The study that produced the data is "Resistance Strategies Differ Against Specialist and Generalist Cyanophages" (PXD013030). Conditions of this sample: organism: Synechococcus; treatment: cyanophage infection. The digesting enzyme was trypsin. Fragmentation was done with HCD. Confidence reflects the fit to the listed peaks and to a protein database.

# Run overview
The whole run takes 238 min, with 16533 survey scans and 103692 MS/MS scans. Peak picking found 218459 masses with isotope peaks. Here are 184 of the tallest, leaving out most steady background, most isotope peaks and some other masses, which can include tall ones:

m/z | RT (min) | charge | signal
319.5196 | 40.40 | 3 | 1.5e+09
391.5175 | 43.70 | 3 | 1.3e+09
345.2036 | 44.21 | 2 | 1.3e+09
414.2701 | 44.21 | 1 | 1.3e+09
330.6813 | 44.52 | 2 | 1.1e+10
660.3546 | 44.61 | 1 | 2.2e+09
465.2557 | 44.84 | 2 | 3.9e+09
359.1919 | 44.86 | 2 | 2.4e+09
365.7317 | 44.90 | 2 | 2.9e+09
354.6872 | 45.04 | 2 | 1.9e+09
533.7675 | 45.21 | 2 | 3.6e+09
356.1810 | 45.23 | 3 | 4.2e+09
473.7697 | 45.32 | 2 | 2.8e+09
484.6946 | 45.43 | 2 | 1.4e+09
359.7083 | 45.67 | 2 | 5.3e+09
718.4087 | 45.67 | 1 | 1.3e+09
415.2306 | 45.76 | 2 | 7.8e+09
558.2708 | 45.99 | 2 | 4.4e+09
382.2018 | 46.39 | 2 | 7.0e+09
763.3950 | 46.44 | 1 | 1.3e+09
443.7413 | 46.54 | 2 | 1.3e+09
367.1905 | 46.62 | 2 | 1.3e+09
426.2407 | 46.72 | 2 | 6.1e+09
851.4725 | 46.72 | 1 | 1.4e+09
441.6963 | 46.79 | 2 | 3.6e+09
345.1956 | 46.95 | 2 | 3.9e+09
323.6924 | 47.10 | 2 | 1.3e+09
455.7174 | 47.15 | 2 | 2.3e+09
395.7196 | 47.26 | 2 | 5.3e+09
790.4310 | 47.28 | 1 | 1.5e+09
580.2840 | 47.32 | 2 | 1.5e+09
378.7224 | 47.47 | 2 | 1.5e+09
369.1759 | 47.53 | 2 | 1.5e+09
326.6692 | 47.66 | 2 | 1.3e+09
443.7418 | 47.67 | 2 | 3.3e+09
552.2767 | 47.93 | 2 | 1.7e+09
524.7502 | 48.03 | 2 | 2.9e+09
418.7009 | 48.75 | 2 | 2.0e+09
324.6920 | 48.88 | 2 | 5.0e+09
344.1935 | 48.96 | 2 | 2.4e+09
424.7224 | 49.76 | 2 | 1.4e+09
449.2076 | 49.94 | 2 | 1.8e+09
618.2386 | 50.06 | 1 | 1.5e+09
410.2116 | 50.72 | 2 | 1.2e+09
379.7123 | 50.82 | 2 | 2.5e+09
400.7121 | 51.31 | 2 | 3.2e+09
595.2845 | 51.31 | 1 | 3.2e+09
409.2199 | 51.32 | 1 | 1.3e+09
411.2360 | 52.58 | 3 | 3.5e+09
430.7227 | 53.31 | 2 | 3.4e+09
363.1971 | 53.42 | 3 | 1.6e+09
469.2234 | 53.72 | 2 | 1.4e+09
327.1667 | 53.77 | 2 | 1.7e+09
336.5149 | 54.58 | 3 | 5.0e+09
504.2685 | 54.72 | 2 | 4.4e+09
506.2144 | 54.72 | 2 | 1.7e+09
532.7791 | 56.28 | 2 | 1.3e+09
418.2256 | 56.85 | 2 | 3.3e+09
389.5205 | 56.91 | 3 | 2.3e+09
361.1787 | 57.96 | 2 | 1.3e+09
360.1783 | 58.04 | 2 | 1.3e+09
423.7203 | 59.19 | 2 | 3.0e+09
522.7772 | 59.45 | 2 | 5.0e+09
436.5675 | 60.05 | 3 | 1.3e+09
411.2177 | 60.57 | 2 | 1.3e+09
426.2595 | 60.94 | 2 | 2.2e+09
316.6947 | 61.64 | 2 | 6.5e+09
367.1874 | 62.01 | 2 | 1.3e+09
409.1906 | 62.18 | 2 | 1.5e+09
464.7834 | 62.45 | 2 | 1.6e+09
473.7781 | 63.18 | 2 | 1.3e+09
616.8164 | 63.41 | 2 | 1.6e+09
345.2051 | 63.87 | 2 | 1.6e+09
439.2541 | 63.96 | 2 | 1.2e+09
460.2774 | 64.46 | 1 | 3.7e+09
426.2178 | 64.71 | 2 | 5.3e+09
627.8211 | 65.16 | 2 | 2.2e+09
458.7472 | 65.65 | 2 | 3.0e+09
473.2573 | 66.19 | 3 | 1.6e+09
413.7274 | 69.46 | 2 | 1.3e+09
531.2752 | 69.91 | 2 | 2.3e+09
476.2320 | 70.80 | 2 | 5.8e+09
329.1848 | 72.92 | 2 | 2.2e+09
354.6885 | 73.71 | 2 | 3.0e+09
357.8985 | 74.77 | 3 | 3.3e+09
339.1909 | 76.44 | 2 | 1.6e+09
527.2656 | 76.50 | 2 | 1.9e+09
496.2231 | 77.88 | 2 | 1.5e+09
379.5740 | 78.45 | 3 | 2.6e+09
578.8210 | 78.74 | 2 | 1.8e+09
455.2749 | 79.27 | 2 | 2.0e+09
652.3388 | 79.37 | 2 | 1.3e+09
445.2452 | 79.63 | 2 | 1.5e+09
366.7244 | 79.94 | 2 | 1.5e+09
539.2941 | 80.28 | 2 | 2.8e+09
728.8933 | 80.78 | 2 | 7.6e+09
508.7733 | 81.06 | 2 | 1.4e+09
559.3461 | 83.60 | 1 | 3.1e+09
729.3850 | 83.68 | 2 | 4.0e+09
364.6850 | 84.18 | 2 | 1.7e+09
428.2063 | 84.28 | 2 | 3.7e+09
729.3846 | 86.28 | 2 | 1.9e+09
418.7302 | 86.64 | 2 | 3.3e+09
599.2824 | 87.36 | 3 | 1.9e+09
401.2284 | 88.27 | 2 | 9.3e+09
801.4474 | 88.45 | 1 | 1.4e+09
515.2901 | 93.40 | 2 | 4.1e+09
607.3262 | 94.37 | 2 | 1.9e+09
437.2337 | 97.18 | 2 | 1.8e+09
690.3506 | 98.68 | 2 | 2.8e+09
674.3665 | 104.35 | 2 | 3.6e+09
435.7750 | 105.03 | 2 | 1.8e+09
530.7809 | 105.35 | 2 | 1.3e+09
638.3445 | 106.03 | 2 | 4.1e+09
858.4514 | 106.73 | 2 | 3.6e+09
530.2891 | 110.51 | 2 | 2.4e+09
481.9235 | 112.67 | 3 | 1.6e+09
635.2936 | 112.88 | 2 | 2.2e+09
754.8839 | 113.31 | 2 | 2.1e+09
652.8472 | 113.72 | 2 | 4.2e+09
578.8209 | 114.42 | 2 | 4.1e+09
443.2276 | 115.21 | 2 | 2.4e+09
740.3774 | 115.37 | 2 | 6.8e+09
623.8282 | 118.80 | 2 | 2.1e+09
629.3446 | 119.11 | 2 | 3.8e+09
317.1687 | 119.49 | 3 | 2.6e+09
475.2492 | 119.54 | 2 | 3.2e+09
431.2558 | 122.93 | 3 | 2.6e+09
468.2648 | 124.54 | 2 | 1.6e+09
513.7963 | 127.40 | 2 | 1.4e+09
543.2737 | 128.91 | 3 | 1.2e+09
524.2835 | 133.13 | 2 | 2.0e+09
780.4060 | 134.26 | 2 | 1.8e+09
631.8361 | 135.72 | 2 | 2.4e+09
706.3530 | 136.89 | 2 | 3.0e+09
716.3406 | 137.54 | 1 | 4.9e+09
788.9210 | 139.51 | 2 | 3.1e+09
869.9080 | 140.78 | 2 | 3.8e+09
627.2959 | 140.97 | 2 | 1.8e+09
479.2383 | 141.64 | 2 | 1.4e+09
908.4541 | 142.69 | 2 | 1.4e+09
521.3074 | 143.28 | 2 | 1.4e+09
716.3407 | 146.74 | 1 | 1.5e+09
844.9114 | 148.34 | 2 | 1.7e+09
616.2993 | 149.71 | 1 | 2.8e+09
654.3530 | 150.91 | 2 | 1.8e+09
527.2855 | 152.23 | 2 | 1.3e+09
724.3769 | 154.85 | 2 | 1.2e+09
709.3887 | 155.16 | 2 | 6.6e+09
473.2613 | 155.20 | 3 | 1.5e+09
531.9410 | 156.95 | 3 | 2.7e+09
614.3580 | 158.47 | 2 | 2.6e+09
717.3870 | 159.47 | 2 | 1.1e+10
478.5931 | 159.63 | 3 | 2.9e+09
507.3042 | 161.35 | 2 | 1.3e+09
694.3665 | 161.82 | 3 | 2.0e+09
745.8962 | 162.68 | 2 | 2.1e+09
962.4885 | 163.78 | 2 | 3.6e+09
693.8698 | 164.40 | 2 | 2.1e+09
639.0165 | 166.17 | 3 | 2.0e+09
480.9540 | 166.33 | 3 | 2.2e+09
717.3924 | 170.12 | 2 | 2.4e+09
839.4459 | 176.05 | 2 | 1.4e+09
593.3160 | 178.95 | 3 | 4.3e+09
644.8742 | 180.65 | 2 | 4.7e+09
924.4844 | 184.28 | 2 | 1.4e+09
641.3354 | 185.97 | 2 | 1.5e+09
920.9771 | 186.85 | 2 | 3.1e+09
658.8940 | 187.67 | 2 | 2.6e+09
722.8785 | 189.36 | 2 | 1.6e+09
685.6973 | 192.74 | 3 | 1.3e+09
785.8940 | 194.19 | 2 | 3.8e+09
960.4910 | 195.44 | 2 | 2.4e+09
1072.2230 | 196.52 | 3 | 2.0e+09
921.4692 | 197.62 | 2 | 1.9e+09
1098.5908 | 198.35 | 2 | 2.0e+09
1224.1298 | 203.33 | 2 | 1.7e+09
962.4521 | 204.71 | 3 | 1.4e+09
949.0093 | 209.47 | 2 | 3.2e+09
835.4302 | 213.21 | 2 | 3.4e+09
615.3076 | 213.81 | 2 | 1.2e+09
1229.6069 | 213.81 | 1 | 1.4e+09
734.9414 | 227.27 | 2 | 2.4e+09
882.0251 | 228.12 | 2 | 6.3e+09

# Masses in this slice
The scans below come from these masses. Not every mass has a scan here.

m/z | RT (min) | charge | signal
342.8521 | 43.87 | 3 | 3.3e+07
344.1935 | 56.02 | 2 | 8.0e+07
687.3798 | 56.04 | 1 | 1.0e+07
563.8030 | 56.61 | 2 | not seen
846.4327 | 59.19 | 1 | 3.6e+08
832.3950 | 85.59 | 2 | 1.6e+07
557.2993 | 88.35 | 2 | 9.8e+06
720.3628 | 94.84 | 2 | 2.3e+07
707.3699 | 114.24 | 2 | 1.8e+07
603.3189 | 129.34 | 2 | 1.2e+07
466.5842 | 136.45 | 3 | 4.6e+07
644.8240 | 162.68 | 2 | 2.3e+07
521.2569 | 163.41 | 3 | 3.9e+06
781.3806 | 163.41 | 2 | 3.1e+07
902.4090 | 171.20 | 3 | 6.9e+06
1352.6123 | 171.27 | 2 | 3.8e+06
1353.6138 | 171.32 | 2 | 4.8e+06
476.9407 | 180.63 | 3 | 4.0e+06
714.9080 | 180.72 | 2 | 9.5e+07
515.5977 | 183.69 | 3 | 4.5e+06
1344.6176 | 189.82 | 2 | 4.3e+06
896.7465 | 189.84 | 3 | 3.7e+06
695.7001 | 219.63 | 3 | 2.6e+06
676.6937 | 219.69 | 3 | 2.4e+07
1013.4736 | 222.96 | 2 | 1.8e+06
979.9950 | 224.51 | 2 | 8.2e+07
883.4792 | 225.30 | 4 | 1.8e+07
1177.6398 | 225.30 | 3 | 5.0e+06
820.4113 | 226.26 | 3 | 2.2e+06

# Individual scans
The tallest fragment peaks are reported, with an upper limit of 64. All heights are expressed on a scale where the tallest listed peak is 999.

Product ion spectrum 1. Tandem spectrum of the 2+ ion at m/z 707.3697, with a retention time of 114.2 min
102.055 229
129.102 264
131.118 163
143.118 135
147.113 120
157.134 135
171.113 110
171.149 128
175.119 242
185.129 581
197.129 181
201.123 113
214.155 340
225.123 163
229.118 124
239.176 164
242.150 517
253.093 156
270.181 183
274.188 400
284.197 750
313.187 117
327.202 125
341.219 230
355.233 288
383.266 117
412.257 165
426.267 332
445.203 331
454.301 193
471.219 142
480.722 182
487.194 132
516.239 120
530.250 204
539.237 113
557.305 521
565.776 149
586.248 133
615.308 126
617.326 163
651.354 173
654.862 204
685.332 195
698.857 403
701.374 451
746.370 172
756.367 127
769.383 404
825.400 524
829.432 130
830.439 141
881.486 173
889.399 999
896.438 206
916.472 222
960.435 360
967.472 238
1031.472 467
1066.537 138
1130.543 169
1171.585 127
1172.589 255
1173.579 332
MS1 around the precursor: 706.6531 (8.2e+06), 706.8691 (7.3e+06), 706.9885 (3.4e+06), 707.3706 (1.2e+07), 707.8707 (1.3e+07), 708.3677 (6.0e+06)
Peak annotations:
ion	m/z
y(1)+ +R	175.119
y(4)+ +HM(ox)A	530.250
y(7)+ +PFD	889.399
y(7)++	445.203
y(8)+ +A	960.435
y(8)++	480.722
y(9)+ +A	1031.472
y(9)++	516.239
y(10)+ +V	1130.543
y(10)++	565.776
y(11)++ +V	615.308
b(2)+ +LA	185.129
b(3)+ +V	284.197
b(4)+ +V	383.266
b(5)+ +A	454.301
y(7)-CH4SO+	825.400
y(8)-CH4SO+	896.438
y(9)-CH4SO+	967.472
y(10)-CH4SO+	1066.537
a(2)+	157.134
precursor-NH3++	698.857
internal AVV	270.181
internal AVVA	341.219
Peptide call: LAVVAAPFDHM(ox)AR
Confidence: 99%
Probably mixed in: QIEQGLEGLDANK/2 at m/z 707.86, with y(1)+ 147.113, b(2)+ 242.150, y(6)+ 617.326, y(7)+ 746.370, y(9)+ 916.472, y(11)+ 1173.579

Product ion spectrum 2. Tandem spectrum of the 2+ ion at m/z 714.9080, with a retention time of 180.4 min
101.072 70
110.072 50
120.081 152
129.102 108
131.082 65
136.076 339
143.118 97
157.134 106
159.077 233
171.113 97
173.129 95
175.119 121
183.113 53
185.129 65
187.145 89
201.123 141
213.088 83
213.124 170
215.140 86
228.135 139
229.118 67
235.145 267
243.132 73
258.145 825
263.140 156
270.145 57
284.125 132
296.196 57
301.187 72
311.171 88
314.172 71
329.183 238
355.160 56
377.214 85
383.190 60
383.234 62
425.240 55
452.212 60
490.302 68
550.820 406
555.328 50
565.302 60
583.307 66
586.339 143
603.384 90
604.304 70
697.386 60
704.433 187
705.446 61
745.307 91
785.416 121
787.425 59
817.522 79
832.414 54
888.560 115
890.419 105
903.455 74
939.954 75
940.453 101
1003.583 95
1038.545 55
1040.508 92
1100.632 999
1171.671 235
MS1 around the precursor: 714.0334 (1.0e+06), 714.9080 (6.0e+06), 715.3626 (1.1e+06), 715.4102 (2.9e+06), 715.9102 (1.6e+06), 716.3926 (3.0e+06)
Peak annotations:
ion	m/z
y(1)+ +R	175.119
y(3)+ +TT	377.214
y(4)+ +L	490.302
y(5)+ +L	603.384
y(6)+ +T	704.433
y(7)+ +L	817.522
y(8)+ +A	888.560
y(9)+ +D	1003.583
y(10)+ +P	1100.632
y(10)++	550.820
y(11)+ +A	1171.671
y(11)++	586.339
b(2)+ +SA	159.077
b(3)+ +V	258.145
b(4)+ +A	329.183
b(4)-H2O+	311.171
a(2)+	131.082
a(4)+	301.187
internal AV-CO	143.118
internal AL-CO	157.134
internal AV	171.113
internal AL	185.129
internal LT-CO	187.145
internal PD	213.088
internal LT	215.140
internal APD	284.125
internal APDA	355.160
internal VAPD	383.190
Peptide call: SAVAPDALTLLTTR
Confidence: 99%

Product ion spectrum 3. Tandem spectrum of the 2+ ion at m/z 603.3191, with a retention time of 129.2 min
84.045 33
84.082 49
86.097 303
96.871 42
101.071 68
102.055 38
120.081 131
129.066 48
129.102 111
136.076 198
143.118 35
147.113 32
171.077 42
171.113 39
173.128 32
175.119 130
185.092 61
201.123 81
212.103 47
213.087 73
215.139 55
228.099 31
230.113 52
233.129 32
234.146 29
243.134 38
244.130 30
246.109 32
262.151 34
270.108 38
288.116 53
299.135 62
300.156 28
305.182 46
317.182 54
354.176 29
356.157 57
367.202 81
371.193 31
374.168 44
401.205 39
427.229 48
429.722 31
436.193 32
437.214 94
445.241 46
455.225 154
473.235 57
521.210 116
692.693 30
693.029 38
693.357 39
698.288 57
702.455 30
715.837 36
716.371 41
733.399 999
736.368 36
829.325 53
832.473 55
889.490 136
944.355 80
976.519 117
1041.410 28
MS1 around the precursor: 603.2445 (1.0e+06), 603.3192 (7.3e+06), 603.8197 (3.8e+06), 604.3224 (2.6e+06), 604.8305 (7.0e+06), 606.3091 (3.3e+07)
Peak annotations:
ion	m/z
y(1)+ +R	175.119
y(2)+ +S	262.151
y(6)+	733.399
y(6)++	367.202
y(7)+ +V	832.473
y(8)+ +G	889.490
y(9)+ +S	976.519
b(2)+ +GA	129.066
b(3)+ +T	230.113
b(5)+ +SG	374.168
b(6)+ +V	473.235
y(6)-NH3+	716.371
b(3)-H2O+	212.103
b(4)-H2O+	299.135
b(5)-H2O+	356.157
b(6)-H2O+	455.225
a(2)+	101.071
a(6)+	445.241
internal LS-CO	173.128
internal LS	201.123
internal TSG-H2O	228.099
internal SGV	244.130
internal TSG	246.109
imm L/I	86.097
imm F	120.081
Peptide call: GATSGVPFNLSR
Confidence: 99%

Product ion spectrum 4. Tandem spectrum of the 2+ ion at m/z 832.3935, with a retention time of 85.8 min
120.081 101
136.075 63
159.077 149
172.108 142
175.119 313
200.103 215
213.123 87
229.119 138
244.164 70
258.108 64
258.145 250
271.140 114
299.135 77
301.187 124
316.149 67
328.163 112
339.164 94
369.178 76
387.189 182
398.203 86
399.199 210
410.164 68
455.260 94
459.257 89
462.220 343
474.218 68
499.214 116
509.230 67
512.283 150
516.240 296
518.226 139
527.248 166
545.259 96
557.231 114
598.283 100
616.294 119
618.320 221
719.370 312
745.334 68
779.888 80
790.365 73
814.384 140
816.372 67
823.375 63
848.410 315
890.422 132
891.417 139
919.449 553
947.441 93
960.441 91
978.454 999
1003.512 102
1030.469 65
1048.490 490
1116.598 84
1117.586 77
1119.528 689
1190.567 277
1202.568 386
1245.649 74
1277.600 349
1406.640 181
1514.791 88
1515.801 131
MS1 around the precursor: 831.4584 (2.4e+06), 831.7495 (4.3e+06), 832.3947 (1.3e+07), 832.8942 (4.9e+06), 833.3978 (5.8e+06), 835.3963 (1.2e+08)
Peak annotations:
ion	m/z
y(5)+	462.220
y(6)+ +R	618.320
y(7)+ +T	719.370
y(8)+ +E	848.410
y(9)+ +A	919.449
y(10)+ +E	1048.490
y(11)+ +A	1119.528
y(12)+ +A	1190.567
y(13)+ +S	1277.600
y(14)+ +E	1406.640
b(2)+ +SA	159.077
b(3)+ +V	258.145
b(4)+ +E	387.189
b(5)+ +S	474.218
b(6)+ +A	545.259
b(7)+ +A	616.294
b(8)+ +E	745.334
b(9)+ +A	816.372
b(12)+ +ETR	1202.568
y(10)-NH3++	516.240
b(4)-H2O+	369.178
b(6)-H2O+	527.248
b(7)-H2O+	598.283
internal VE	229.119
internal VES	316.149
Peptide call: SAVESAAEAETRPSTSA
Confidence: 99%

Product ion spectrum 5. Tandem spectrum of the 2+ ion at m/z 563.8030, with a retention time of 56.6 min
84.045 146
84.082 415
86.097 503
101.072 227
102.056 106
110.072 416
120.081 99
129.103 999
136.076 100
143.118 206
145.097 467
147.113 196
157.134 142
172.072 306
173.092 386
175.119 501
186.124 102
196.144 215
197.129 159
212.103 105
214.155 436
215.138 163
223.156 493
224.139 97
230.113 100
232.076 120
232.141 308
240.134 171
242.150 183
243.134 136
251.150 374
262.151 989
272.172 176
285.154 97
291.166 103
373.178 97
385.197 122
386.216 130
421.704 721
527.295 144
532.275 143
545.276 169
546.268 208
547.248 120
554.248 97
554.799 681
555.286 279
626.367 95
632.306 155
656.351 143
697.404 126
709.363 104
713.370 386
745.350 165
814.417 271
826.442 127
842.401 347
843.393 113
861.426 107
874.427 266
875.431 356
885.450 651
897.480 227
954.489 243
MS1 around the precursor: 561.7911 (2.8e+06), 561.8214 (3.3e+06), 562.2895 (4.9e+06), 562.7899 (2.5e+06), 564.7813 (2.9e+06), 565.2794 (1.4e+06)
Peak annotations:
ion	m/z
y(1)+ +R	175.119
y(2)+ +P	272.172
y(3)+ +N	386.216
y(6)+ +GNV	656.351
y(7)+ +G	713.370
y(8)+ +T	814.417
y(9)+ +A	885.450
b(2)+ +QI	242.150
b(2)-H2O+	224.139
a(1)+	101.072
a(2)+	214.155
precursor-H2O++	554.799
precursor-NH3++	555.286
internal ATG-H2O	212.103
internal ATG	230.113
imm Q-NH3	84.045
imm L/I	86.097
Peptide call: QIATGGNVNPR
Confidence: 99%

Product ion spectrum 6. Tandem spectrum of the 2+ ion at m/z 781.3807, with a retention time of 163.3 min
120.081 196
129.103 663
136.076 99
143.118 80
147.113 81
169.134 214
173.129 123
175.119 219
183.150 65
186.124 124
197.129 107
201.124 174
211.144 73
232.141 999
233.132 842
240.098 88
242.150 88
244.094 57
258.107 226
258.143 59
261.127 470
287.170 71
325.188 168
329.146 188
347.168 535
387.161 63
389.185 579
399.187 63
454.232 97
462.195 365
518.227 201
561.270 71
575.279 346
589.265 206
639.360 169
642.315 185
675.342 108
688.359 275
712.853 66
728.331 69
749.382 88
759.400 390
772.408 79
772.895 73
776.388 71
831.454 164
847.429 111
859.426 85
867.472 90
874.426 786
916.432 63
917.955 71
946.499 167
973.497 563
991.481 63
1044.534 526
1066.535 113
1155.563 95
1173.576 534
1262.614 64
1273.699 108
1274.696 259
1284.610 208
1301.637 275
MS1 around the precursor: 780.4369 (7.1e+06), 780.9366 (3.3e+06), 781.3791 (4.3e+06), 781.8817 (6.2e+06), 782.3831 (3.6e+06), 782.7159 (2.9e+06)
Peak annotations:
ion	m/z
y(1)+ +R	175.119
y(2)+ +G	232.141
y(3)+ +N(deam)	347.168
y(4)+ +D	462.195
y(5)+ +I	575.279
y(6)+ +L	688.359
y(7)+ +A	759.400
y(8)+ +D	874.426
y(9)+ +V	973.497
y(10)+ +A	1044.534
y(11)+ +E	1173.576
y(12)+ +Q	1301.637
b(2)+ +M(ox)L	261.127
b(3)+ +Q	389.185
b(4)+ +E	518.227
b(5)+ +A	589.265
y(11)-H2O+	1155.563
y(12)-NH3+	1284.610
y(12)-H2O++	642.315
b(2)-CH4SO+	197.129
b(3)-CH4SO+	325.188
b(4)-CH4SO+	454.232
a(2)+	233.132
a(5)+	561.270
precursor-CH4SO++	749.382
internal QE-H2O	240.098
internal LQ	242.150
internal QE	258.107
internal QEA	329.146
Peptide call: M(ox)LQEAVDALIDN(deam)GR
Confidence: 99%

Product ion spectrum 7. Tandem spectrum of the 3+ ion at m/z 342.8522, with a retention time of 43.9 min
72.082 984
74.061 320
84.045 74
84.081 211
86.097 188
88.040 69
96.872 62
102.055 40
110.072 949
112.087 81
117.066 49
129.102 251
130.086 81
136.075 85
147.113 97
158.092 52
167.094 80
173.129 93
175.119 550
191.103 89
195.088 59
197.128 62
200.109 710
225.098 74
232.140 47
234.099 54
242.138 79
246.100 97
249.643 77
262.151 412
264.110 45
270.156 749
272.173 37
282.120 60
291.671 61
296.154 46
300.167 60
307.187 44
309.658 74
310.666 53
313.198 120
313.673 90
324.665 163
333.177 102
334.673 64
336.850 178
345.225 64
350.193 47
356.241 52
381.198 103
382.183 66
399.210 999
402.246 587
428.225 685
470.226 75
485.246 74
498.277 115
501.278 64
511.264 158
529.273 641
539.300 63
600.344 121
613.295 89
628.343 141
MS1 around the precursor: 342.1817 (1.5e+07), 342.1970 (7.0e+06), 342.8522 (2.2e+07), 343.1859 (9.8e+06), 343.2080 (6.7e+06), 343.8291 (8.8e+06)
Peak annotations:
ion	m/z
y(1)+ +R	175.119
y(2)+ +S	262.151
y(3)+ +H	399.210
y(3)++	200.109
y(4)+ +V	498.277
y(4)++	249.643
y(5)++ +T	300.167
b(3)+ +RGV	313.198
b(4)+ +D	428.225
b(5)+ +T	529.273
b(6)+ +V	628.343
y(1)-NH3+	158.092
y(3)-H2O+	381.198
y(3)-NH3+	382.183
y(3)-H2O++	191.103
b(5)-H2O+	511.264
a(5)+	501.278
a(6)+	600.344
precursor-H2O+++	336.850
internal HS	225.098
imm V	72.082
imm T	74.061
imm D	88.040
imm H	110.072
imm R-NH3	112.087
Peptide call: RGVDTVHSR
Confidence: 99%

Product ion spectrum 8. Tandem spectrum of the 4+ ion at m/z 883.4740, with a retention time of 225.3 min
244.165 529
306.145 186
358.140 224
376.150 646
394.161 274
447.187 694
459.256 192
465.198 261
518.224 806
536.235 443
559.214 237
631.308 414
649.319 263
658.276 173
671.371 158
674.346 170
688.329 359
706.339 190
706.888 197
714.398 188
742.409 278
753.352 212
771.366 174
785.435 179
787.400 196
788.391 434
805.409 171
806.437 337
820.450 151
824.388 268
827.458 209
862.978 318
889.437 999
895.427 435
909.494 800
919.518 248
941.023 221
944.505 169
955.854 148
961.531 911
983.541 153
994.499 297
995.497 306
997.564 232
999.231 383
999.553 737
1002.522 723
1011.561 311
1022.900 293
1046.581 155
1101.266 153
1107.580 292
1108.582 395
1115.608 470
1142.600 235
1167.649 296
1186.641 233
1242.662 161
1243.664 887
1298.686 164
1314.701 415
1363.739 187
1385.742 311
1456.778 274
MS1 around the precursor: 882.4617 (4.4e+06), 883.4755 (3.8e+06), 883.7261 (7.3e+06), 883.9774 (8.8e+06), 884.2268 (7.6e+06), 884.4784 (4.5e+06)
Peak annotations:
ion	m/z
y(2)+ +PK	244.165
y(4)+ +SQ	459.256
y(6)+ +TN	674.346
y(7)+ +N	788.391
y(8)+ +T	889.437
y(9)+ +I	1002.522
y(10)+ +L	1115.608
y(11)+ +A	1186.641
y(12)+ +G	1243.664
y(13)+ +A	1314.701
y(14)+ +A	1385.742
y(15)+ +A	1456.778
y(28)++	1363.739
y(28)+++	909.494
y(30)+++ +GV	961.531
y(32)+++ +AL	1022.900
y(33)+++ +A	1046.581
b(3)+ +ETY	394.161
b(4)+ +A	465.198
b(5)+ +A	536.235
b(6)+ +L	649.319
b(7)+ +G	706.339
b(8)+ +V	805.409
y(7)-NH3+	771.366
b(3)-H2O+	376.150
b(4)-H2O+	447.187
b(5)-H2O+	518.224
b(6)-H2O+	631.308
b(7)-H2O+	688.329
b(8)-H2O+	787.400
internal YAA	306.145
Peptide call: ETYAALGVPTGSASRAVAIMKAAAGALITNTNSQPK
Confidence: 99%
Probably mixed in: DWQEVLVAASDGTFAR/2 at m/z 882.94, with b(4)+ 559.214, y(7)+ 753.352, y(8)+ 824.388, y(9)+ 895.427, y(10)+ 994.499, y(11)+ 1107.580

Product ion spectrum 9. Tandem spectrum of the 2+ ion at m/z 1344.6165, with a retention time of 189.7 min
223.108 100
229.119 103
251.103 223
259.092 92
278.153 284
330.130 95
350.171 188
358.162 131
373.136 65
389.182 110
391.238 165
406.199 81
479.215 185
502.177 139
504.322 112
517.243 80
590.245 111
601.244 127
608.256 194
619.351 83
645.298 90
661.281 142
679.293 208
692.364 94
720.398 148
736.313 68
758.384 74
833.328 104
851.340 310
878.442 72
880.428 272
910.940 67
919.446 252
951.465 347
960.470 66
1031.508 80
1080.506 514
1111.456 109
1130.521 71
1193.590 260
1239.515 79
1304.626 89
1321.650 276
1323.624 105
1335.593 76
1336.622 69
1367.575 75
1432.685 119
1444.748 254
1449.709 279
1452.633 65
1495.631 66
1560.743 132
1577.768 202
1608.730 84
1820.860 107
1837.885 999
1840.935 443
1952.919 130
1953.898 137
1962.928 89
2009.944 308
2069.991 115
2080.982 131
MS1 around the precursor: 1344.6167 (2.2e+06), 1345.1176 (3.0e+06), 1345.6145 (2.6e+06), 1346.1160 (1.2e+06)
Peak annotations:
ion	m/z
y(2)+ +MK	278.153
y(3)+ +I	391.238
y(4)+ +L	504.322
y(5)+ +D	619.351
y(6)+ +T	720.398
y(7)+ +C(cam)	880.428
y(8)+ +A	951.465
y(9)+ +E	1080.506
y(10)+ +I	1193.590
y(11)+ +Q	1321.650
y(12)+ +Q	1449.709
y(13)+ +Q	1577.768
y(15)+ +PY	1837.885
y(15)++	919.446
y(16)+ +D	1952.919
y(17)+ +G	2009.944
y(18)+ +A	2080.982
b(2)+ +SY	251.103
b(3)+ +V	350.171
b(4)+ +E	479.215
b(5)+ +E	608.256
b(6)+ +A	679.293
b(7)+ +G	736.313
b(8)+ +D	851.340
b(10)+ +PY	1111.456
b(11)+ +Q	1239.515
b(12)+ +Q	1367.575
b(13)+ +Q	1495.631
b(14)+ +I	1608.730
y(11)-NH3+	1304.626
y(12)-NH3+	1432.685
y(13)-NH3+	1560.743
y(15)-NH3+	1820.860
y(15)-NH3++	910.940
b(5)-H2O+	590.245
b(6)-H2O+	661.281
b(8)-H2O+	833.328
a(2)+	223.108
internal VE	229.119
internal EE	259.092
internal EEA	330.130
internal VEE	358.162
internal EAGD	373.136
internal PYQ	389.182
internal PYQQ	517.243
internal PYQQQ	645.298
internal PYQQQI	758.384
Peptide call: SYVEEAGDPYQQQIEAC(cam)TDLIMK
Confidence: 99%

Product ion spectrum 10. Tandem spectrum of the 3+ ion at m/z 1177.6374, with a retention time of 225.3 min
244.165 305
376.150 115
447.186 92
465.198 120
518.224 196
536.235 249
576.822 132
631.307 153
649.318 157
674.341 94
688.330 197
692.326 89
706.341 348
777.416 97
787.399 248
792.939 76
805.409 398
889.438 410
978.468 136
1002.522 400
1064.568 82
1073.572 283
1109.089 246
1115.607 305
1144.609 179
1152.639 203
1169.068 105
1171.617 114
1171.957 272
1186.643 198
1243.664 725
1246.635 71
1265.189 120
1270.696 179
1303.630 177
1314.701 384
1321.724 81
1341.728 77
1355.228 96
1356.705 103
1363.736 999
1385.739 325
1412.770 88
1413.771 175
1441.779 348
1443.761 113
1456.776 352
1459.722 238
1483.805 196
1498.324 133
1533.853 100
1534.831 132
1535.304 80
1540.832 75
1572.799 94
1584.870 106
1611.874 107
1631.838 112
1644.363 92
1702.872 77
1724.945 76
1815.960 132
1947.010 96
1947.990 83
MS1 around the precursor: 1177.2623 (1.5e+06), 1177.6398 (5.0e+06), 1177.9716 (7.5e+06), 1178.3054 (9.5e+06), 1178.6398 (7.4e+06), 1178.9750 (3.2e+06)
Same neutral mass as scan 8, at another charge and at about the same time. Shared peaks include scan 8's y(9)+, y(10)+, y(11)+, y(12)+, y(13)+, y(14)+, y(15)+ and y(28)++.
Peak annotations:
ion	m/z
y(2)+ +PK	244.165
y(6)+	674.341
y(8)+ +TN	889.438
y(9)+ +I	1002.522
y(10)+ +L	1115.607
y(11)+ +A	1186.643
y(12)+ +G	1243.664
y(13)+ +A	1314.701
y(14)+ +A	1385.739
y(15)+ +A	1456.776
y(16)+ +K	1584.870
y(16)++	792.939
y(28)++	1363.736
y(30)++ +GV	1441.779
y(31)++ +L	1498.324
y(32)++ +A	1533.853
b(4)+	465.198
b(5)+ +A	536.235
b(6)+ +L	649.318
b(7)+ +G	706.341
b(8)+ +V	805.409
b(17)+	1631.838
b(18)+ +A	1702.872
b(19)+ +I	1815.960
b(20)+ +M	1947.010
b(22)++ +KA	1073.572
b(23)++ +A	1109.089
b(24)++ +A	1144.609
b(27)++ +GAL	1265.189
b(28)++ +I	1321.724
b(34)++	1644.363
y(28)-NH3++	1355.228
b(3)-H2O+	376.150
b(4)-H2O+	447.186
b(5)-H2O+	518.224
b(6)-H2O+	631.307
b(7)-H2O+	688.330
b(8)-H2O+	787.399
b(22)-H2O++	1064.568
a(8)+	777.416
precursor-H2O+++	1171.617
precursor-NH3+++	1171.957
Peptide call: ETYAALGVPTGSASRAVAIMKAAAGALITNTNSQPK
Confidence: 90%

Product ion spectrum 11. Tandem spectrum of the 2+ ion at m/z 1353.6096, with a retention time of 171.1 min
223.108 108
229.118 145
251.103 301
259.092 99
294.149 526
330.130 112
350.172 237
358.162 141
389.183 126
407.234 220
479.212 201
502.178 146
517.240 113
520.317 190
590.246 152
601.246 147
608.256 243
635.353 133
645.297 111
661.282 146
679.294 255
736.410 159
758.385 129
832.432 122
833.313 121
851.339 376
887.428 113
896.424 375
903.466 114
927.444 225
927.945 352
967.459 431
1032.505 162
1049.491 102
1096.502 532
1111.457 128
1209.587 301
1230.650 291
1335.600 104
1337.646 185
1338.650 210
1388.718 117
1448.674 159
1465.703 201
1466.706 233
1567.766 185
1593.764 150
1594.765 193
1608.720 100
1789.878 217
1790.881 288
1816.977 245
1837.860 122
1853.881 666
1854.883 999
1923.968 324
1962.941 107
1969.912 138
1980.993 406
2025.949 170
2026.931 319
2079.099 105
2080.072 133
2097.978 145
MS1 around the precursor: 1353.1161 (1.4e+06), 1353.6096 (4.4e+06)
Peak annotations:
ion	m/z
y(2)+ +M(ox)K	294.149
y(3)+ +I	407.234
y(4)+ +L	520.317
y(7)+ +C(cam)TD	896.424
y(8)+ +A	967.459
y(9)+ +E	1096.502
y(10)+ +I	1209.587
y(11)+ +Q	1337.646
y(12)+ +Q	1465.703
y(13)+ +Q	1593.764
y(15)+ +PY	1853.881
y(15)++	927.444
b(2)+ +SY	251.103
b(3)+ +V	350.172
b(4)+ +E	479.212
b(5)+ +E	608.256
b(6)+ +A	679.294
b(8)+ +GD	851.339
b(10)+ +PY	1111.457
b(14)+	1608.720
y(8)-CH4SO+	903.466
y(9)-CH4SO+	1032.505
y(12)-NH3+	1448.674
y(15)-CH4SO+	1789.878
b(5)-H2O+	590.246
b(6)-H2O+	661.282
a(2)+	223.108
internal VE	229.118
internal EE	259.092
internal EEA	330.130
internal VEE	358.162
internal PYQ	389.183
internal PYQQ	517.240
internal PYQQQ	645.297
internal PYQQQI	758.385
y(15)++ iso1	927.945
y(11)+ iso1	1338.650
y(12)+ iso1	1466.706
y(13)+ iso1	1594.765
y(15)-CH4SO+ iso1	1790.881
y(15)+ iso1	1854.883
Peptide call: SYVEEAGDPYQQQIEAC(cam)TDLIM(ox)K via the M+2 peak
Confidence: 98%

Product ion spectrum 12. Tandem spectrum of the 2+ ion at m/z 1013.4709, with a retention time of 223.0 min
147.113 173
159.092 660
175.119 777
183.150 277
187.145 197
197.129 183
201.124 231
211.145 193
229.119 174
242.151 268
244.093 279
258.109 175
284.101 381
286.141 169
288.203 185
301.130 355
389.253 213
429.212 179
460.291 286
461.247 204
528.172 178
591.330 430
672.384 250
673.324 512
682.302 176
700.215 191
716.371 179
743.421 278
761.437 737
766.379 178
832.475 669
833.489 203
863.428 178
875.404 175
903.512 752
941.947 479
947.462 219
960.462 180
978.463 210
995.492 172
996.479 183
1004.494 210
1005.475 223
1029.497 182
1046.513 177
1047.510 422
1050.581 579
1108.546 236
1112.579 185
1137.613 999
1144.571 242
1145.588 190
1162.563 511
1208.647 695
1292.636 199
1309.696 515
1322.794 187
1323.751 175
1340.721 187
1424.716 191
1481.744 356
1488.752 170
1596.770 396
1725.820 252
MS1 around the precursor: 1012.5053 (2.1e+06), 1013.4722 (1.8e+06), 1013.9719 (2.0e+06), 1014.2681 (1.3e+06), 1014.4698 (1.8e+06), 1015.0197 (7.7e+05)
Peak annotations:
ion	m/z
y(1)+ +R	175.119
y(2)+ +I	288.203
y(3)+ +T	389.253
y(4)+ +A	460.291
y(5)+ +M	591.330
y(7)+ +GL	761.437
y(8)+ +A	832.475
y(9)+ +A	903.512
y(10)+ +F	1050.581
y(11)+ +S	1137.613
y(12)+ +A	1208.647
y(13)+ +T	1309.696
y(14)+ +D	1424.716
y(15)+ +G	1481.744
y(16)+ +D	1596.770
y(17)+ +E	1725.820
b(2)+ +WN	301.130
y(7)-H2O+	743.421
b(2)-NH3+	284.101
b(4)-NH3+	528.172
b(6)-NH3+	700.215
internal AGL	242.151
internal NE	244.093
imm W	159.092
Peptide call: WNEDGDTASFAAGLMATIR
Confidence: 99%

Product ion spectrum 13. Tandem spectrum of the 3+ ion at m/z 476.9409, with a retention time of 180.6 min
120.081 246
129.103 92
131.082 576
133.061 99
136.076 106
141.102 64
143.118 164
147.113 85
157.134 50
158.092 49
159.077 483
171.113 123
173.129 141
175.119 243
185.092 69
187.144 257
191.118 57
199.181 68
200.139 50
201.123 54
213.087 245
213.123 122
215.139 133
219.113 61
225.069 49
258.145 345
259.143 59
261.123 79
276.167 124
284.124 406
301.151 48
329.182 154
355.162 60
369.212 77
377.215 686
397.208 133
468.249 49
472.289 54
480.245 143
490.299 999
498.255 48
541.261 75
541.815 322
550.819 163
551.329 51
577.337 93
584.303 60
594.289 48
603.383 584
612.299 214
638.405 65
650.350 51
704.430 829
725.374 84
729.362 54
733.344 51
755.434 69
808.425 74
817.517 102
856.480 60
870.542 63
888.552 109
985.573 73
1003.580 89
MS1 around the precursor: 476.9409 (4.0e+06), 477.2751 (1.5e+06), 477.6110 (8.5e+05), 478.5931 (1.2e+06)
Same neutral mass as scan 2, in a different charge state and at about the same time. Shared peaks include scan 2's y(3)+, y(4)+, y(5)+, y(6)+, y(7)+, y(8)+, y(9)+ and y(10)++.
Peak annotations:
ion	m/z
y(1)+ +R	175.119
y(2)+ +T	276.167
y(3)+ +T	377.215
y(4)+ +L	490.299
y(5)+ +L	603.383
y(6)+ +T	704.430
y(7)+ +L	817.517
y(8)+ +A	888.552
y(9)+ +D	1003.580
y(10)++ +P	550.819
b(2)+ +SA	159.077
b(3)+ +V	258.145
b(4)+ +A	329.182
b(6)+ +PD	541.261
b(7)+ +A	612.299
y(1)-NH3+	158.092
y(2)-NH3+	259.143
y(4)-H2O+	472.289
y(8)-H2O+	870.542
y(9)-H2O+	985.573
y(10)-H2O++	541.815
y(11)-H2O++	577.337
b(7)-H2O+	594.289
b(9)-H2O+	808.425
a(2)+	131.082
a(7)+	584.303
internal AV-CO	143.118
internal AV	171.113
internal PD-CO	185.092
internal LT-CO	187.144
internal PD	213.087
internal LT	215.139
internal APD	284.124
internal APDA	355.162
internal PDAL	397.208
internal PDALT	498.255
Peptide call: SAVAPDALTLLTTR
Confidence: 99%

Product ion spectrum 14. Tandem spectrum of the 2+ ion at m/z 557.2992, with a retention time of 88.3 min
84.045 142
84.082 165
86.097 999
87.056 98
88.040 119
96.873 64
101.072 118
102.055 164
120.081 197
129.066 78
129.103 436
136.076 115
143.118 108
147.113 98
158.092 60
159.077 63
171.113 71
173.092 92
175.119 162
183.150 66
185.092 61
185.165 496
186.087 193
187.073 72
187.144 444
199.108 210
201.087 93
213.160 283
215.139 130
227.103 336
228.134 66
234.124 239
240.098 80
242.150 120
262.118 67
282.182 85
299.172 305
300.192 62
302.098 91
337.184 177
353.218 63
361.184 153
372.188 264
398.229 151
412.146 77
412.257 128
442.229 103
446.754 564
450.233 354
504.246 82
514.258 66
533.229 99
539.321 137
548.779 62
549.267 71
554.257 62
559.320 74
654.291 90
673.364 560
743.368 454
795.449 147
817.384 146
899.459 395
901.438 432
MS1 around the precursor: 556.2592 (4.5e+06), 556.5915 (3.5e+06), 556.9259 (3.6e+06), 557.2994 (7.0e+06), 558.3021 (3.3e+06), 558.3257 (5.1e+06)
Peak annotations:
ion	m/z
y(1)+ +R	175.119
y(6)+	673.364
y(6)++	337.184
y(8)+ +PE	899.459
y(8)++	450.233
b(2)+ +TI	215.139
y(1)-NH3+	158.092
a(2)+	187.144
imm E-H2O	84.045
imm L/I	86.097
imm N	87.056
imm E	102.055
Peptide call: TIPEPNSSLR
Confidence: 90%

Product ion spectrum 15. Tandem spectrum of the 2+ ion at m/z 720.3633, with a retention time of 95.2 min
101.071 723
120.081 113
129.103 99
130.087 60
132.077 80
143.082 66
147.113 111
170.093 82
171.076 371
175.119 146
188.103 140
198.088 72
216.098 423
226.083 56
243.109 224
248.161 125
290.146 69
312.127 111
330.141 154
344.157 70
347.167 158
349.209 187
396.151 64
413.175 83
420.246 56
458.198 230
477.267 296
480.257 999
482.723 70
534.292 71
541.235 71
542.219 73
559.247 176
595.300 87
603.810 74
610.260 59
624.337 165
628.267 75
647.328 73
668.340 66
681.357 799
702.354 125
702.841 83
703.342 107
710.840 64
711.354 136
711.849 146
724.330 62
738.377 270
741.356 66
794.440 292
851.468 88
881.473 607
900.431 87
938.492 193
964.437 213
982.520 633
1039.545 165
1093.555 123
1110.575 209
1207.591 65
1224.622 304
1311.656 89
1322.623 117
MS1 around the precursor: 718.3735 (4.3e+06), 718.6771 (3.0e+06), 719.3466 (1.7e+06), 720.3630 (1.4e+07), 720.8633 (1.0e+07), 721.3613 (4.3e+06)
Peak annotations:
ion	m/z
y(1)+ +K	147.113
y(2)+ +T	248.161
y(3)+ +T	349.209
y(4)+ +A	420.246
y(5)+ +G	477.267
y(6)+ +F	624.337
y(7)+ +G	681.357
y(8)+ +L	794.440
y(9)+ +S	881.473
y(10)+ +T	982.520
y(11)+ +Q	1110.575
y(12)+ +N	1224.622
y(13)+ +S	1311.656
b(2)+ +(cam)-AS	216.098
b(3)+ +N	330.141
b(4)+ +Q	458.198
b(5)+ +T	559.247
y(1)-H2O+	129.103
y(1)-NH3+	130.087
y(11)-NH3+	1093.555
y(12)-NH3+	1207.591
y(12)-H2O++	603.810
y(13)-H2O++	647.328
b(2)-H2O+	198.088
b(3)-H2O+	312.127
b(5)-H2O+	541.235
b(5)-NH3+	542.219
b(6)-H2O+	628.267
b(7)-H2O+	741.356
a(1)+	101.071
a(2)+	188.103
precursor-H2O++	711.354
precursor-NH3++	711.849
internal NQ	243.109
internal NQT	344.157
imm F	120.081
Peptide call: (cam)-ASNQTSLGFGATTK
Confidence: 85%

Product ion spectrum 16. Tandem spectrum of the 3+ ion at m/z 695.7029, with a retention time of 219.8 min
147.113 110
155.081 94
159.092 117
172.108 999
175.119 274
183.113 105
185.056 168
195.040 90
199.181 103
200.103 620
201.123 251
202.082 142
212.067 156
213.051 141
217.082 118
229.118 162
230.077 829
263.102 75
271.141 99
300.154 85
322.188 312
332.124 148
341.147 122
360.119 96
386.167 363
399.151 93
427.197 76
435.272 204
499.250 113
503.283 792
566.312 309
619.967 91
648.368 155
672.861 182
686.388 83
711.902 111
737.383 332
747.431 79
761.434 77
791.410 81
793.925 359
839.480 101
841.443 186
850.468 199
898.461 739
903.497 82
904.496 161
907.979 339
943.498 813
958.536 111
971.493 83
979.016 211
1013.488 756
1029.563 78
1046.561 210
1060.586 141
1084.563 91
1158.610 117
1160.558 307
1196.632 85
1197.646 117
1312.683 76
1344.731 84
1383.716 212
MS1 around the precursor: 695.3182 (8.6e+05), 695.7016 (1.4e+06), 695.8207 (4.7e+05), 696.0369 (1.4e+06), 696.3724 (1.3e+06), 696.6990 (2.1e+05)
Peak annotations:
ion	m/z
y(1)+ +K	147.113
y(5)+	503.283
y(9)+	958.536
y(10)+ +A	1029.563
y(11)+ +E	1158.610
y(13)++ +SV	672.861
y(14)++ +E	737.383
y(15)++ +L	793.925
y(16)++ +L	850.468
y(17)++ +D	907.979
y(18)++ +A	943.498
y(19)++ +A	979.016
b(2)+ +(cam)-AA	200.103
b(3)+ +A	271.141
b(4)+ +D	386.167
b(5)+ +L	499.250
y(2)-NH3+	201.123
a(2)+	172.108
internal ES	217.082
internal DL	229.118
internal ADL	300.154
Peptide call: (cam)-AAADLLESVEAALRDPSTAK
Confidence: 85%

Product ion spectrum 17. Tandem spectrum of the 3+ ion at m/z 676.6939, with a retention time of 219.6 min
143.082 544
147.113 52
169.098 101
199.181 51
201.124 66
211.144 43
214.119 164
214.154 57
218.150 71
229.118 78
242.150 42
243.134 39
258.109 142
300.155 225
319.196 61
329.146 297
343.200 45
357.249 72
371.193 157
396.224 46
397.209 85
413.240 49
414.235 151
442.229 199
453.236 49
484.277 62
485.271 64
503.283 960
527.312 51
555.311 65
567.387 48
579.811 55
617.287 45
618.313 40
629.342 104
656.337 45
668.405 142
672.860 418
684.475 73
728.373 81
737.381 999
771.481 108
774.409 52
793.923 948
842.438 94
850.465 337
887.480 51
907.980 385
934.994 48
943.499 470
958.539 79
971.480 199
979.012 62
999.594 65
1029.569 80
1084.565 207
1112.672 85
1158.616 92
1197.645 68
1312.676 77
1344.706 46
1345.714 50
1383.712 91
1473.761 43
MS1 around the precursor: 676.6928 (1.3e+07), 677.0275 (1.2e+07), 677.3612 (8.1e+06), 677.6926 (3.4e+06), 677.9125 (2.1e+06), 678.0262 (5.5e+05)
Against scan 16, the neutral mass is about 57.03 Da lighter. The peaks in common include that scan's y(11)+, y(13)++, y(14)++, y(15)++, y(16)++, y(17)++, y(18)++ and y(19)++. Shifted by that mass: scan 16's b(2)+ to 143.082, b(3)+ to 214.119, b(4)+ to 329.146, b(5)+ to 442.229.
Peak annotations:
ion	m/z
y(1)+ +K	147.113
y(2)+ +A	218.150
y(3)+ +T	319.196
y(5)+ +PS	503.283
y(6)+ +D	618.313
y(7)+ +R	774.409
y(9)+ +AL	958.539
y(10)+ +A	1029.569
y(11)+ +E	1158.616
y(11)++	579.811
y(12)++ +V	629.342
y(13)+ +S	1344.706
y(13)++	672.860
y(14)+ +E	1473.761
y(14)++	737.381
y(15)++ +L	793.923
y(16)++ +L	850.465
y(17)++ +D	907.980
y(18)++ +A	943.499
y(19)++ +A	979.012
b(2)+ +AA	143.082
b(3)+ +A	214.119
b(4)+ +D	329.146
b(5)+ +L	442.229
b(6)+ +L	555.311
y(2)-NH3+	201.124
y(5)-H2O+	485.271
y(14)-H2O++	728.373
a(5)+	414.235
internal DL	229.118
internal LE	243.134
internal AAD	258.109
internal ADL	300.155
internal AADL	371.193
internal ADLL	413.240
y(13)+ iso1	1345.714
Peptide call: AAADLLESVEAALRDPSTAK
Confidence: 99%

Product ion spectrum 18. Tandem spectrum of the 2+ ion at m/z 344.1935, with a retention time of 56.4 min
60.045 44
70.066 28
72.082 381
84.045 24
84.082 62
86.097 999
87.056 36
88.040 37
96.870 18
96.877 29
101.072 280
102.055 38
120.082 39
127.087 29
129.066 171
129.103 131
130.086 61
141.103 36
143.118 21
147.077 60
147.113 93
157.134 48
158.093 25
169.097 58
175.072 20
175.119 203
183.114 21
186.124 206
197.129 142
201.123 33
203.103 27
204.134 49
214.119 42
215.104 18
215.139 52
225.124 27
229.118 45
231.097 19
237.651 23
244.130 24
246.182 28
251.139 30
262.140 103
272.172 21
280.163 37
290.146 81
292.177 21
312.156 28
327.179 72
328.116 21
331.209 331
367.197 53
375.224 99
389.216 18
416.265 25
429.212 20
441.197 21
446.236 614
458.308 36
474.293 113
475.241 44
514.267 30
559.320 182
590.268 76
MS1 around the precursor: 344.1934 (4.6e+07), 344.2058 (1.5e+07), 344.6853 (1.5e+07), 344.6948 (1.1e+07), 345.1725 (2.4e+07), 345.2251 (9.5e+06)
Peak annotations:
ion	m/z
y(1)+ +R	175.119
y(3)+ +GV	331.209
y(4)+ +D	446.236
y(5)+ +I	559.320
y(5)++	280.163
b(2)+ +GA	129.066
y(1)-NH3+	158.093
y(4)-NH3+	429.212
a(2)+	101.072
internal ID-CO	201.123
internal ID	229.118
imm V	72.082
imm L/I	86.097
imm D	88.040
Peptide call: GAIDGVR
Confidence: 85%

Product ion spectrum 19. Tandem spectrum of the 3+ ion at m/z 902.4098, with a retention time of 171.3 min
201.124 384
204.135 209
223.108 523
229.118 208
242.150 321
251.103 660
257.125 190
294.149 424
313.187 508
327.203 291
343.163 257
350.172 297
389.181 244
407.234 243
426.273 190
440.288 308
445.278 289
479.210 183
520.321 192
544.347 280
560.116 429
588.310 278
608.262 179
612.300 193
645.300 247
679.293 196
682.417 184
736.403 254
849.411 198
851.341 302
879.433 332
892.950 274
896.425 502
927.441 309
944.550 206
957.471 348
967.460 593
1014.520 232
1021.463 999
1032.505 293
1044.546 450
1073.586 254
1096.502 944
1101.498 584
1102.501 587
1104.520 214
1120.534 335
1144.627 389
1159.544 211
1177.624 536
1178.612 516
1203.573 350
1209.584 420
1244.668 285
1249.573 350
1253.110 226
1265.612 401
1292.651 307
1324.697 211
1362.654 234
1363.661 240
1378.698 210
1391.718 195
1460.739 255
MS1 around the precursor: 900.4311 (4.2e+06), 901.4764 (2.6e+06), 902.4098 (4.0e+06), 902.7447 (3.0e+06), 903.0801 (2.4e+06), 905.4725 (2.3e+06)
Peak annotations:
ion	m/z
y(2)+ +M(ox)K	294.149
y(3)+ +I	407.234
y(4)+ +L	520.321
y(7)+ +C(cam)TD	896.425
y(8)+ +A	967.460
y(9)+ +E	1096.502
y(10)+ +I	1209.584
y(15)++	927.441
b(2)+ +SY	251.103
b(3)+ +V	350.172
b(4)+ +E	479.210
b(5)+ +E	608.262
b(6)+ +A	679.293
b(8)+ +GD	851.341
y(9)-CH4SO+	1032.505
a(2)+	223.108
internal PYQ	389.181
internal PYQQQ	645.300
Peptide call: SYVEEAGDPYQQQIEAC(cam)TDLIM(ox)K via the M+1 peak
Confidence: 98%

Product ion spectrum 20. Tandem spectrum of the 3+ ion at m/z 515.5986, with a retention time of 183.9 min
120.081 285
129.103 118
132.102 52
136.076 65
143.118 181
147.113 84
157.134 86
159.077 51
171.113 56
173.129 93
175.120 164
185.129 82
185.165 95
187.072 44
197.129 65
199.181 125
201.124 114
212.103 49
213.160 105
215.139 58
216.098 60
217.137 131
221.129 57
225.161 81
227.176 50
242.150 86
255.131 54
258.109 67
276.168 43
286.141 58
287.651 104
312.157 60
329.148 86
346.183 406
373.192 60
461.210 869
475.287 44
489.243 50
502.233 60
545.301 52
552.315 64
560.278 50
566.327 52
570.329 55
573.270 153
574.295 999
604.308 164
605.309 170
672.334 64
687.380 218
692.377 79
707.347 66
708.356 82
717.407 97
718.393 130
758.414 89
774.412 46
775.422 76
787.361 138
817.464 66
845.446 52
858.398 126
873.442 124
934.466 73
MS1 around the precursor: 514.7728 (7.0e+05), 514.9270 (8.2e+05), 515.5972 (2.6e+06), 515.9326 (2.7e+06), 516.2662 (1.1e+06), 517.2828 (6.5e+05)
Peak annotations:
ion	m/z
y(1)+ +R	175.120
y(3)+ +NG	346.183
y(4)+ +D	461.210
y(5)+ +I	574.295
y(5)++	287.651
y(6)+ +L	687.380
y(7)+ +A	758.414
y(8)+ +D	873.442
b(3)+ +MLQ	373.192
b(4)+ +E	502.233
b(5)+ +A	573.270
b(6)+ +V	672.334
b(7)+ +D	787.361
b(8)+ +A	858.398
a(2)+	217.137
internal AV-CO	143.118
internal AL-CO	157.134
internal DA-CO	159.077
internal AV	171.113
internal AL	185.129
internal DA	187.072
internal LI-CO	199.181
internal LI	227.176
internal LQ	242.150
internal QE	258.109
internal AVD	286.141
internal QEA	329.148
Peptide call: MLQEAVDALIDNGR
Confidence: 99%

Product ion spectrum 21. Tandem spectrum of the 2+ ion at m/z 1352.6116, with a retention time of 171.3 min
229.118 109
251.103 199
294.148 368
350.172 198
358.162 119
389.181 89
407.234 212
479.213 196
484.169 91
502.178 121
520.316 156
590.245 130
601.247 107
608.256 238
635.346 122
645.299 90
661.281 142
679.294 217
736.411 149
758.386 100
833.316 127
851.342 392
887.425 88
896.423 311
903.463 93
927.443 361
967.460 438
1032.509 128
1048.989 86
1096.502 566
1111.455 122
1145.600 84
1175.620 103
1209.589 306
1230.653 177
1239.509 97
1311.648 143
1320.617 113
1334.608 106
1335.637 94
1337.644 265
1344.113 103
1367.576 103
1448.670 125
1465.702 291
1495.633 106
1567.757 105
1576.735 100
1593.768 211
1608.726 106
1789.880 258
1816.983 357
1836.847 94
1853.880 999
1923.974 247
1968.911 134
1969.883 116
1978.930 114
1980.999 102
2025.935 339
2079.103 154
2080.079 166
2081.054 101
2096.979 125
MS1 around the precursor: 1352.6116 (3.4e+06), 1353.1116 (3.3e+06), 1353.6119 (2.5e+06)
Relative to scan 9, the neutral mass is about 15.99 Da heavier. The peaks in common include scan 9's b(5)+, b(6)+, b(8)+, b(10)+, b(11)+, b(12)+, b(13)+ and b(14)+. Shifted by that mass: that scan's y(2)+ to 294.148, y(3)+ to 407.234, y(4)+ to 520.316, y(5)+ to 635.346, y(7)+ to 896.423.
Peak annotations:
ion	m/z
y(2)+ +M(ox)K	294.148
y(3)+ +I	407.234
y(4)+ +L	520.316
y(5)+ +D	635.346
y(7)+ +C(cam)T	896.423
y(8)+ +A	967.460
y(9)+ +E	1096.502
y(10)+ +I	1209.589
y(11)+ +Q	1337.644
y(12)+ +Q	1465.702
y(13)+ +Q	1593.768
y(15)+ +PY	1853.880
y(15)++	927.443
y(16)+ +D	1968.911
y(17)+ +G	2025.935
y(18)+ +A	2096.979
y(18)++	1048.989
b(2)+ +SY	251.103
b(3)+ +V	350.172
b(4)+ +E	479.213
b(5)+ +E	608.256
b(6)+ +A	679.294
b(8)+ +GD	851.342
b(10)+ +PY	1111.455
b(11)+ +Q	1239.509
b(12)+ +Q	1367.576
b(13)+ +Q	1495.633
b(14)+ +I	1608.726
y(8)-CH4SO+	903.463
y(9)-CH4SO+	1032.509
y(11)-NH3+	1320.617
y(12)-NH3+	1448.670
y(13)-NH3+	1576.735
y(15)-CH4SO+	1789.880
y(15)-NH3+	1836.847
b(5)-H2O+	590.245
b(6)-H2O+	661.281
internal VE	229.118
internal VEE	358.162
internal PYQ	389.181
internal PYQQQ	645.299
internal PYQQQI	758.386
Peptide call: SYVEEAGDPYQQQIEAC(cam)TDLIM(ox)K
Confidence: 99%

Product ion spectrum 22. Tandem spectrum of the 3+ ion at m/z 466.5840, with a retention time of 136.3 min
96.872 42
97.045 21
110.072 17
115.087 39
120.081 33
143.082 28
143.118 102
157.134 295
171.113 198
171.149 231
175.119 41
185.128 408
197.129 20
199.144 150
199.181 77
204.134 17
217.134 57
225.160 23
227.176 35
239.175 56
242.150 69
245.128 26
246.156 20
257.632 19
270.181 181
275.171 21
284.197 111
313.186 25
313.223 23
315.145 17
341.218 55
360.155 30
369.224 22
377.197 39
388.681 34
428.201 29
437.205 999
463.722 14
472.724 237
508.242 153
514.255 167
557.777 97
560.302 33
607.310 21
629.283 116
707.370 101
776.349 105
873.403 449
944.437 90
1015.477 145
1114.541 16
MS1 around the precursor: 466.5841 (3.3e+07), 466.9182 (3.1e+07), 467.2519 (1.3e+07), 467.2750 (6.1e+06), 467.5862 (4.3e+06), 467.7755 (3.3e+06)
Against scan 1, the neutral mass is about 15.99 Da lighter. Recurring here: scan 1's b(2)+, b(3)+ and y(1)+. Shifted by that mass, divided by the ion's charge: scan 1's y(4)+ to 514.255, y(7)+ to 873.403, y(7)++ to 437.205, y(8)+ to 944.437, y(8)++ to 472.724.
Peak annotations:
ion	m/z
y(1)+ +R	175.119
y(2)+ +A	246.156
y(3)+ +M	377.197
y(4)+ +H	514.255
y(4)++	257.632
y(5)+ +D	629.283
y(5)++	315.145
y(6)+ +F	776.349
y(6)++	388.681
y(7)+ +P	873.403
y(7)++	437.205
y(8)+ +A	944.437
y(8)++	472.724
y(9)+ +A	1015.477
y(9)++	508.242
y(10)+ +V	1114.541
y(10)++	557.777
y(11)++ +V	607.310
b(2)+ +LA	185.128
b(3)+ +V	284.197
y(7)-H2O++	428.201
y(8)-H2O++	463.722
a(2)+	157.134
internal AA-CO	115.087
internal AA	143.082
internal AV-CO	143.118
internal AV	171.113
internal VV-CO	171.149
internal VV	199.144
internal PF-CO	217.134
internal VAA	242.150
internal PF	245.128
internal AVV	270.181
internal AVVA	341.218
internal PFD	360.155
imm H	110.072
imm F	120.081
Peptide call: LAVVAAPFDHMAR
Confidence: 99%

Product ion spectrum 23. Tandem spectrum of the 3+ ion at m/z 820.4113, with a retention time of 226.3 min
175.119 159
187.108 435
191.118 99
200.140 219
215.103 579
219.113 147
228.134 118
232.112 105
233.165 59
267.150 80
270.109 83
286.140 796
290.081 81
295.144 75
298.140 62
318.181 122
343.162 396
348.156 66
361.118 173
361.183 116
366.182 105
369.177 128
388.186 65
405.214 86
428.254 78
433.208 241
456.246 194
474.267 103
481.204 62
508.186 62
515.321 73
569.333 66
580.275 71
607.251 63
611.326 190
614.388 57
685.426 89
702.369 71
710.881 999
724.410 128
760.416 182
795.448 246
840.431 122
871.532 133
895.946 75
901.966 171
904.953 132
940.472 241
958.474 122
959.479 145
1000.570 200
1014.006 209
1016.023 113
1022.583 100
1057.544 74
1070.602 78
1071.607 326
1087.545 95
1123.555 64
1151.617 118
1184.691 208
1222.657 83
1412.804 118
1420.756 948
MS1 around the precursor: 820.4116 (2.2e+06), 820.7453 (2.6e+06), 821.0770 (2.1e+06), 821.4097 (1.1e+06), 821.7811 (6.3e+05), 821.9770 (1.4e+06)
Peak annotations:
ion	m/z
y(1)+ +R	175.119
y(3)+ +AD	361.183
y(4)+ +I	474.267
y(5)+ +H	611.326
y(6)+ +L	724.410
y(7)+ +A	795.448
y(9)+ +NI	1022.583
y(10)+ +E	1151.617
y(11)+ +A	1222.657
y(13)+ +PT	1420.756
y(13)++	710.881
y(14)++ +V	760.416
y(15)++ +C(cam)	840.431
y(16)++ +E	904.953
y(17)++ +A	940.472
y(18)++ +F	1014.006
y(19)++ +F	1087.545
b(2)+ +DV	215.103
b(3)+ +A	286.140
b(4)+ +F	433.208
b(5)+ +F	580.275
y(13)-NH3++	702.369
y(16)-H2O++	895.946
a(2)+	187.108
a(4)+	405.214
internal AF-CO	191.118
internal NI-CO	200.140
internal AF	219.113
internal NI	228.134
internal FF-CO	267.150
internal EC(cam)	290.081
internal FF	295.144
internal VAF	318.181
internal FAE	348.156
internal AEC(cam)	361.118
internal AFF	366.182
internal FAEC(cam)	508.186
Peptide call: DVAFFAEC(cam)VPTAENIALHIADR
Confidence: 99%

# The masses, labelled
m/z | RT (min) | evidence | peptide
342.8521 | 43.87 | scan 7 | RGVDTVHSR
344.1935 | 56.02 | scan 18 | GAIDGVR
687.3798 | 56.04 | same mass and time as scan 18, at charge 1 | GAIDGVR
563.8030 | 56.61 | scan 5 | QIATGGNVNPR
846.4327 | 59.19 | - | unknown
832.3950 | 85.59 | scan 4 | SAVESAAEAETRPSTSA
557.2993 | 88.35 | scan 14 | TIPEPNSSLR
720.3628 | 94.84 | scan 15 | (cam)-ASNQTSLGFGATTK
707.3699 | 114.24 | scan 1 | LAVVAAPFDHM(ox)AR
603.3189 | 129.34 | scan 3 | GATSGVPFNLSR
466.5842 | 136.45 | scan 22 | LAVVAAPFDHMAR
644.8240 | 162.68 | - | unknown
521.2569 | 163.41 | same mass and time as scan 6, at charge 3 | M(ox)LQEAVDALIDN(deam)GR
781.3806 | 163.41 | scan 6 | M(ox)LQEAVDALIDN(deam)GR
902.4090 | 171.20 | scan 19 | SYVEEAGDPYQQQIEAC(cam)TDLIM(ox)K via the M+1 peak
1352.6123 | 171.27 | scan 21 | SYVEEAGDPYQQQIEAC(cam)TDLIM(ox)K
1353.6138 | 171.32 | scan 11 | SYVEEAGDPYQQQIEAC(cam)TDLIM(ox)K via the M+2 peak
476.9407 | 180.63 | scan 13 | SAVAPDALTLLTTR
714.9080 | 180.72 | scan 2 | SAVAPDALTLLTTR
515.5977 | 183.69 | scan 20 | MLQEAVDALIDNGR
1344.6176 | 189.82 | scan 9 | SYVEEAGDPYQQQIEAC(cam)TDLIMK
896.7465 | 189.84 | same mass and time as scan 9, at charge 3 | SYVEEAGDPYQQQIEAC(cam)TDLIMK
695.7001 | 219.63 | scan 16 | (cam)-AAADLLESVEAALRDPSTAK
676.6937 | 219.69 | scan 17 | AAADLLESVEAALRDPSTAK
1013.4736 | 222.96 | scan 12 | WNEDGDTASFAAGLMATIR
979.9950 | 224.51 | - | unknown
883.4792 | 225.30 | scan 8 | ETYAALGVPTGSASRAVAIMKAAAGALITNTNSQPK
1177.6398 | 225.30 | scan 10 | ETYAALGVPTGSASRAVAIMKAAAGALITNTNSQPK
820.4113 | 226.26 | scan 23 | DVAFFAEC(cam)VPTAENIALHIADR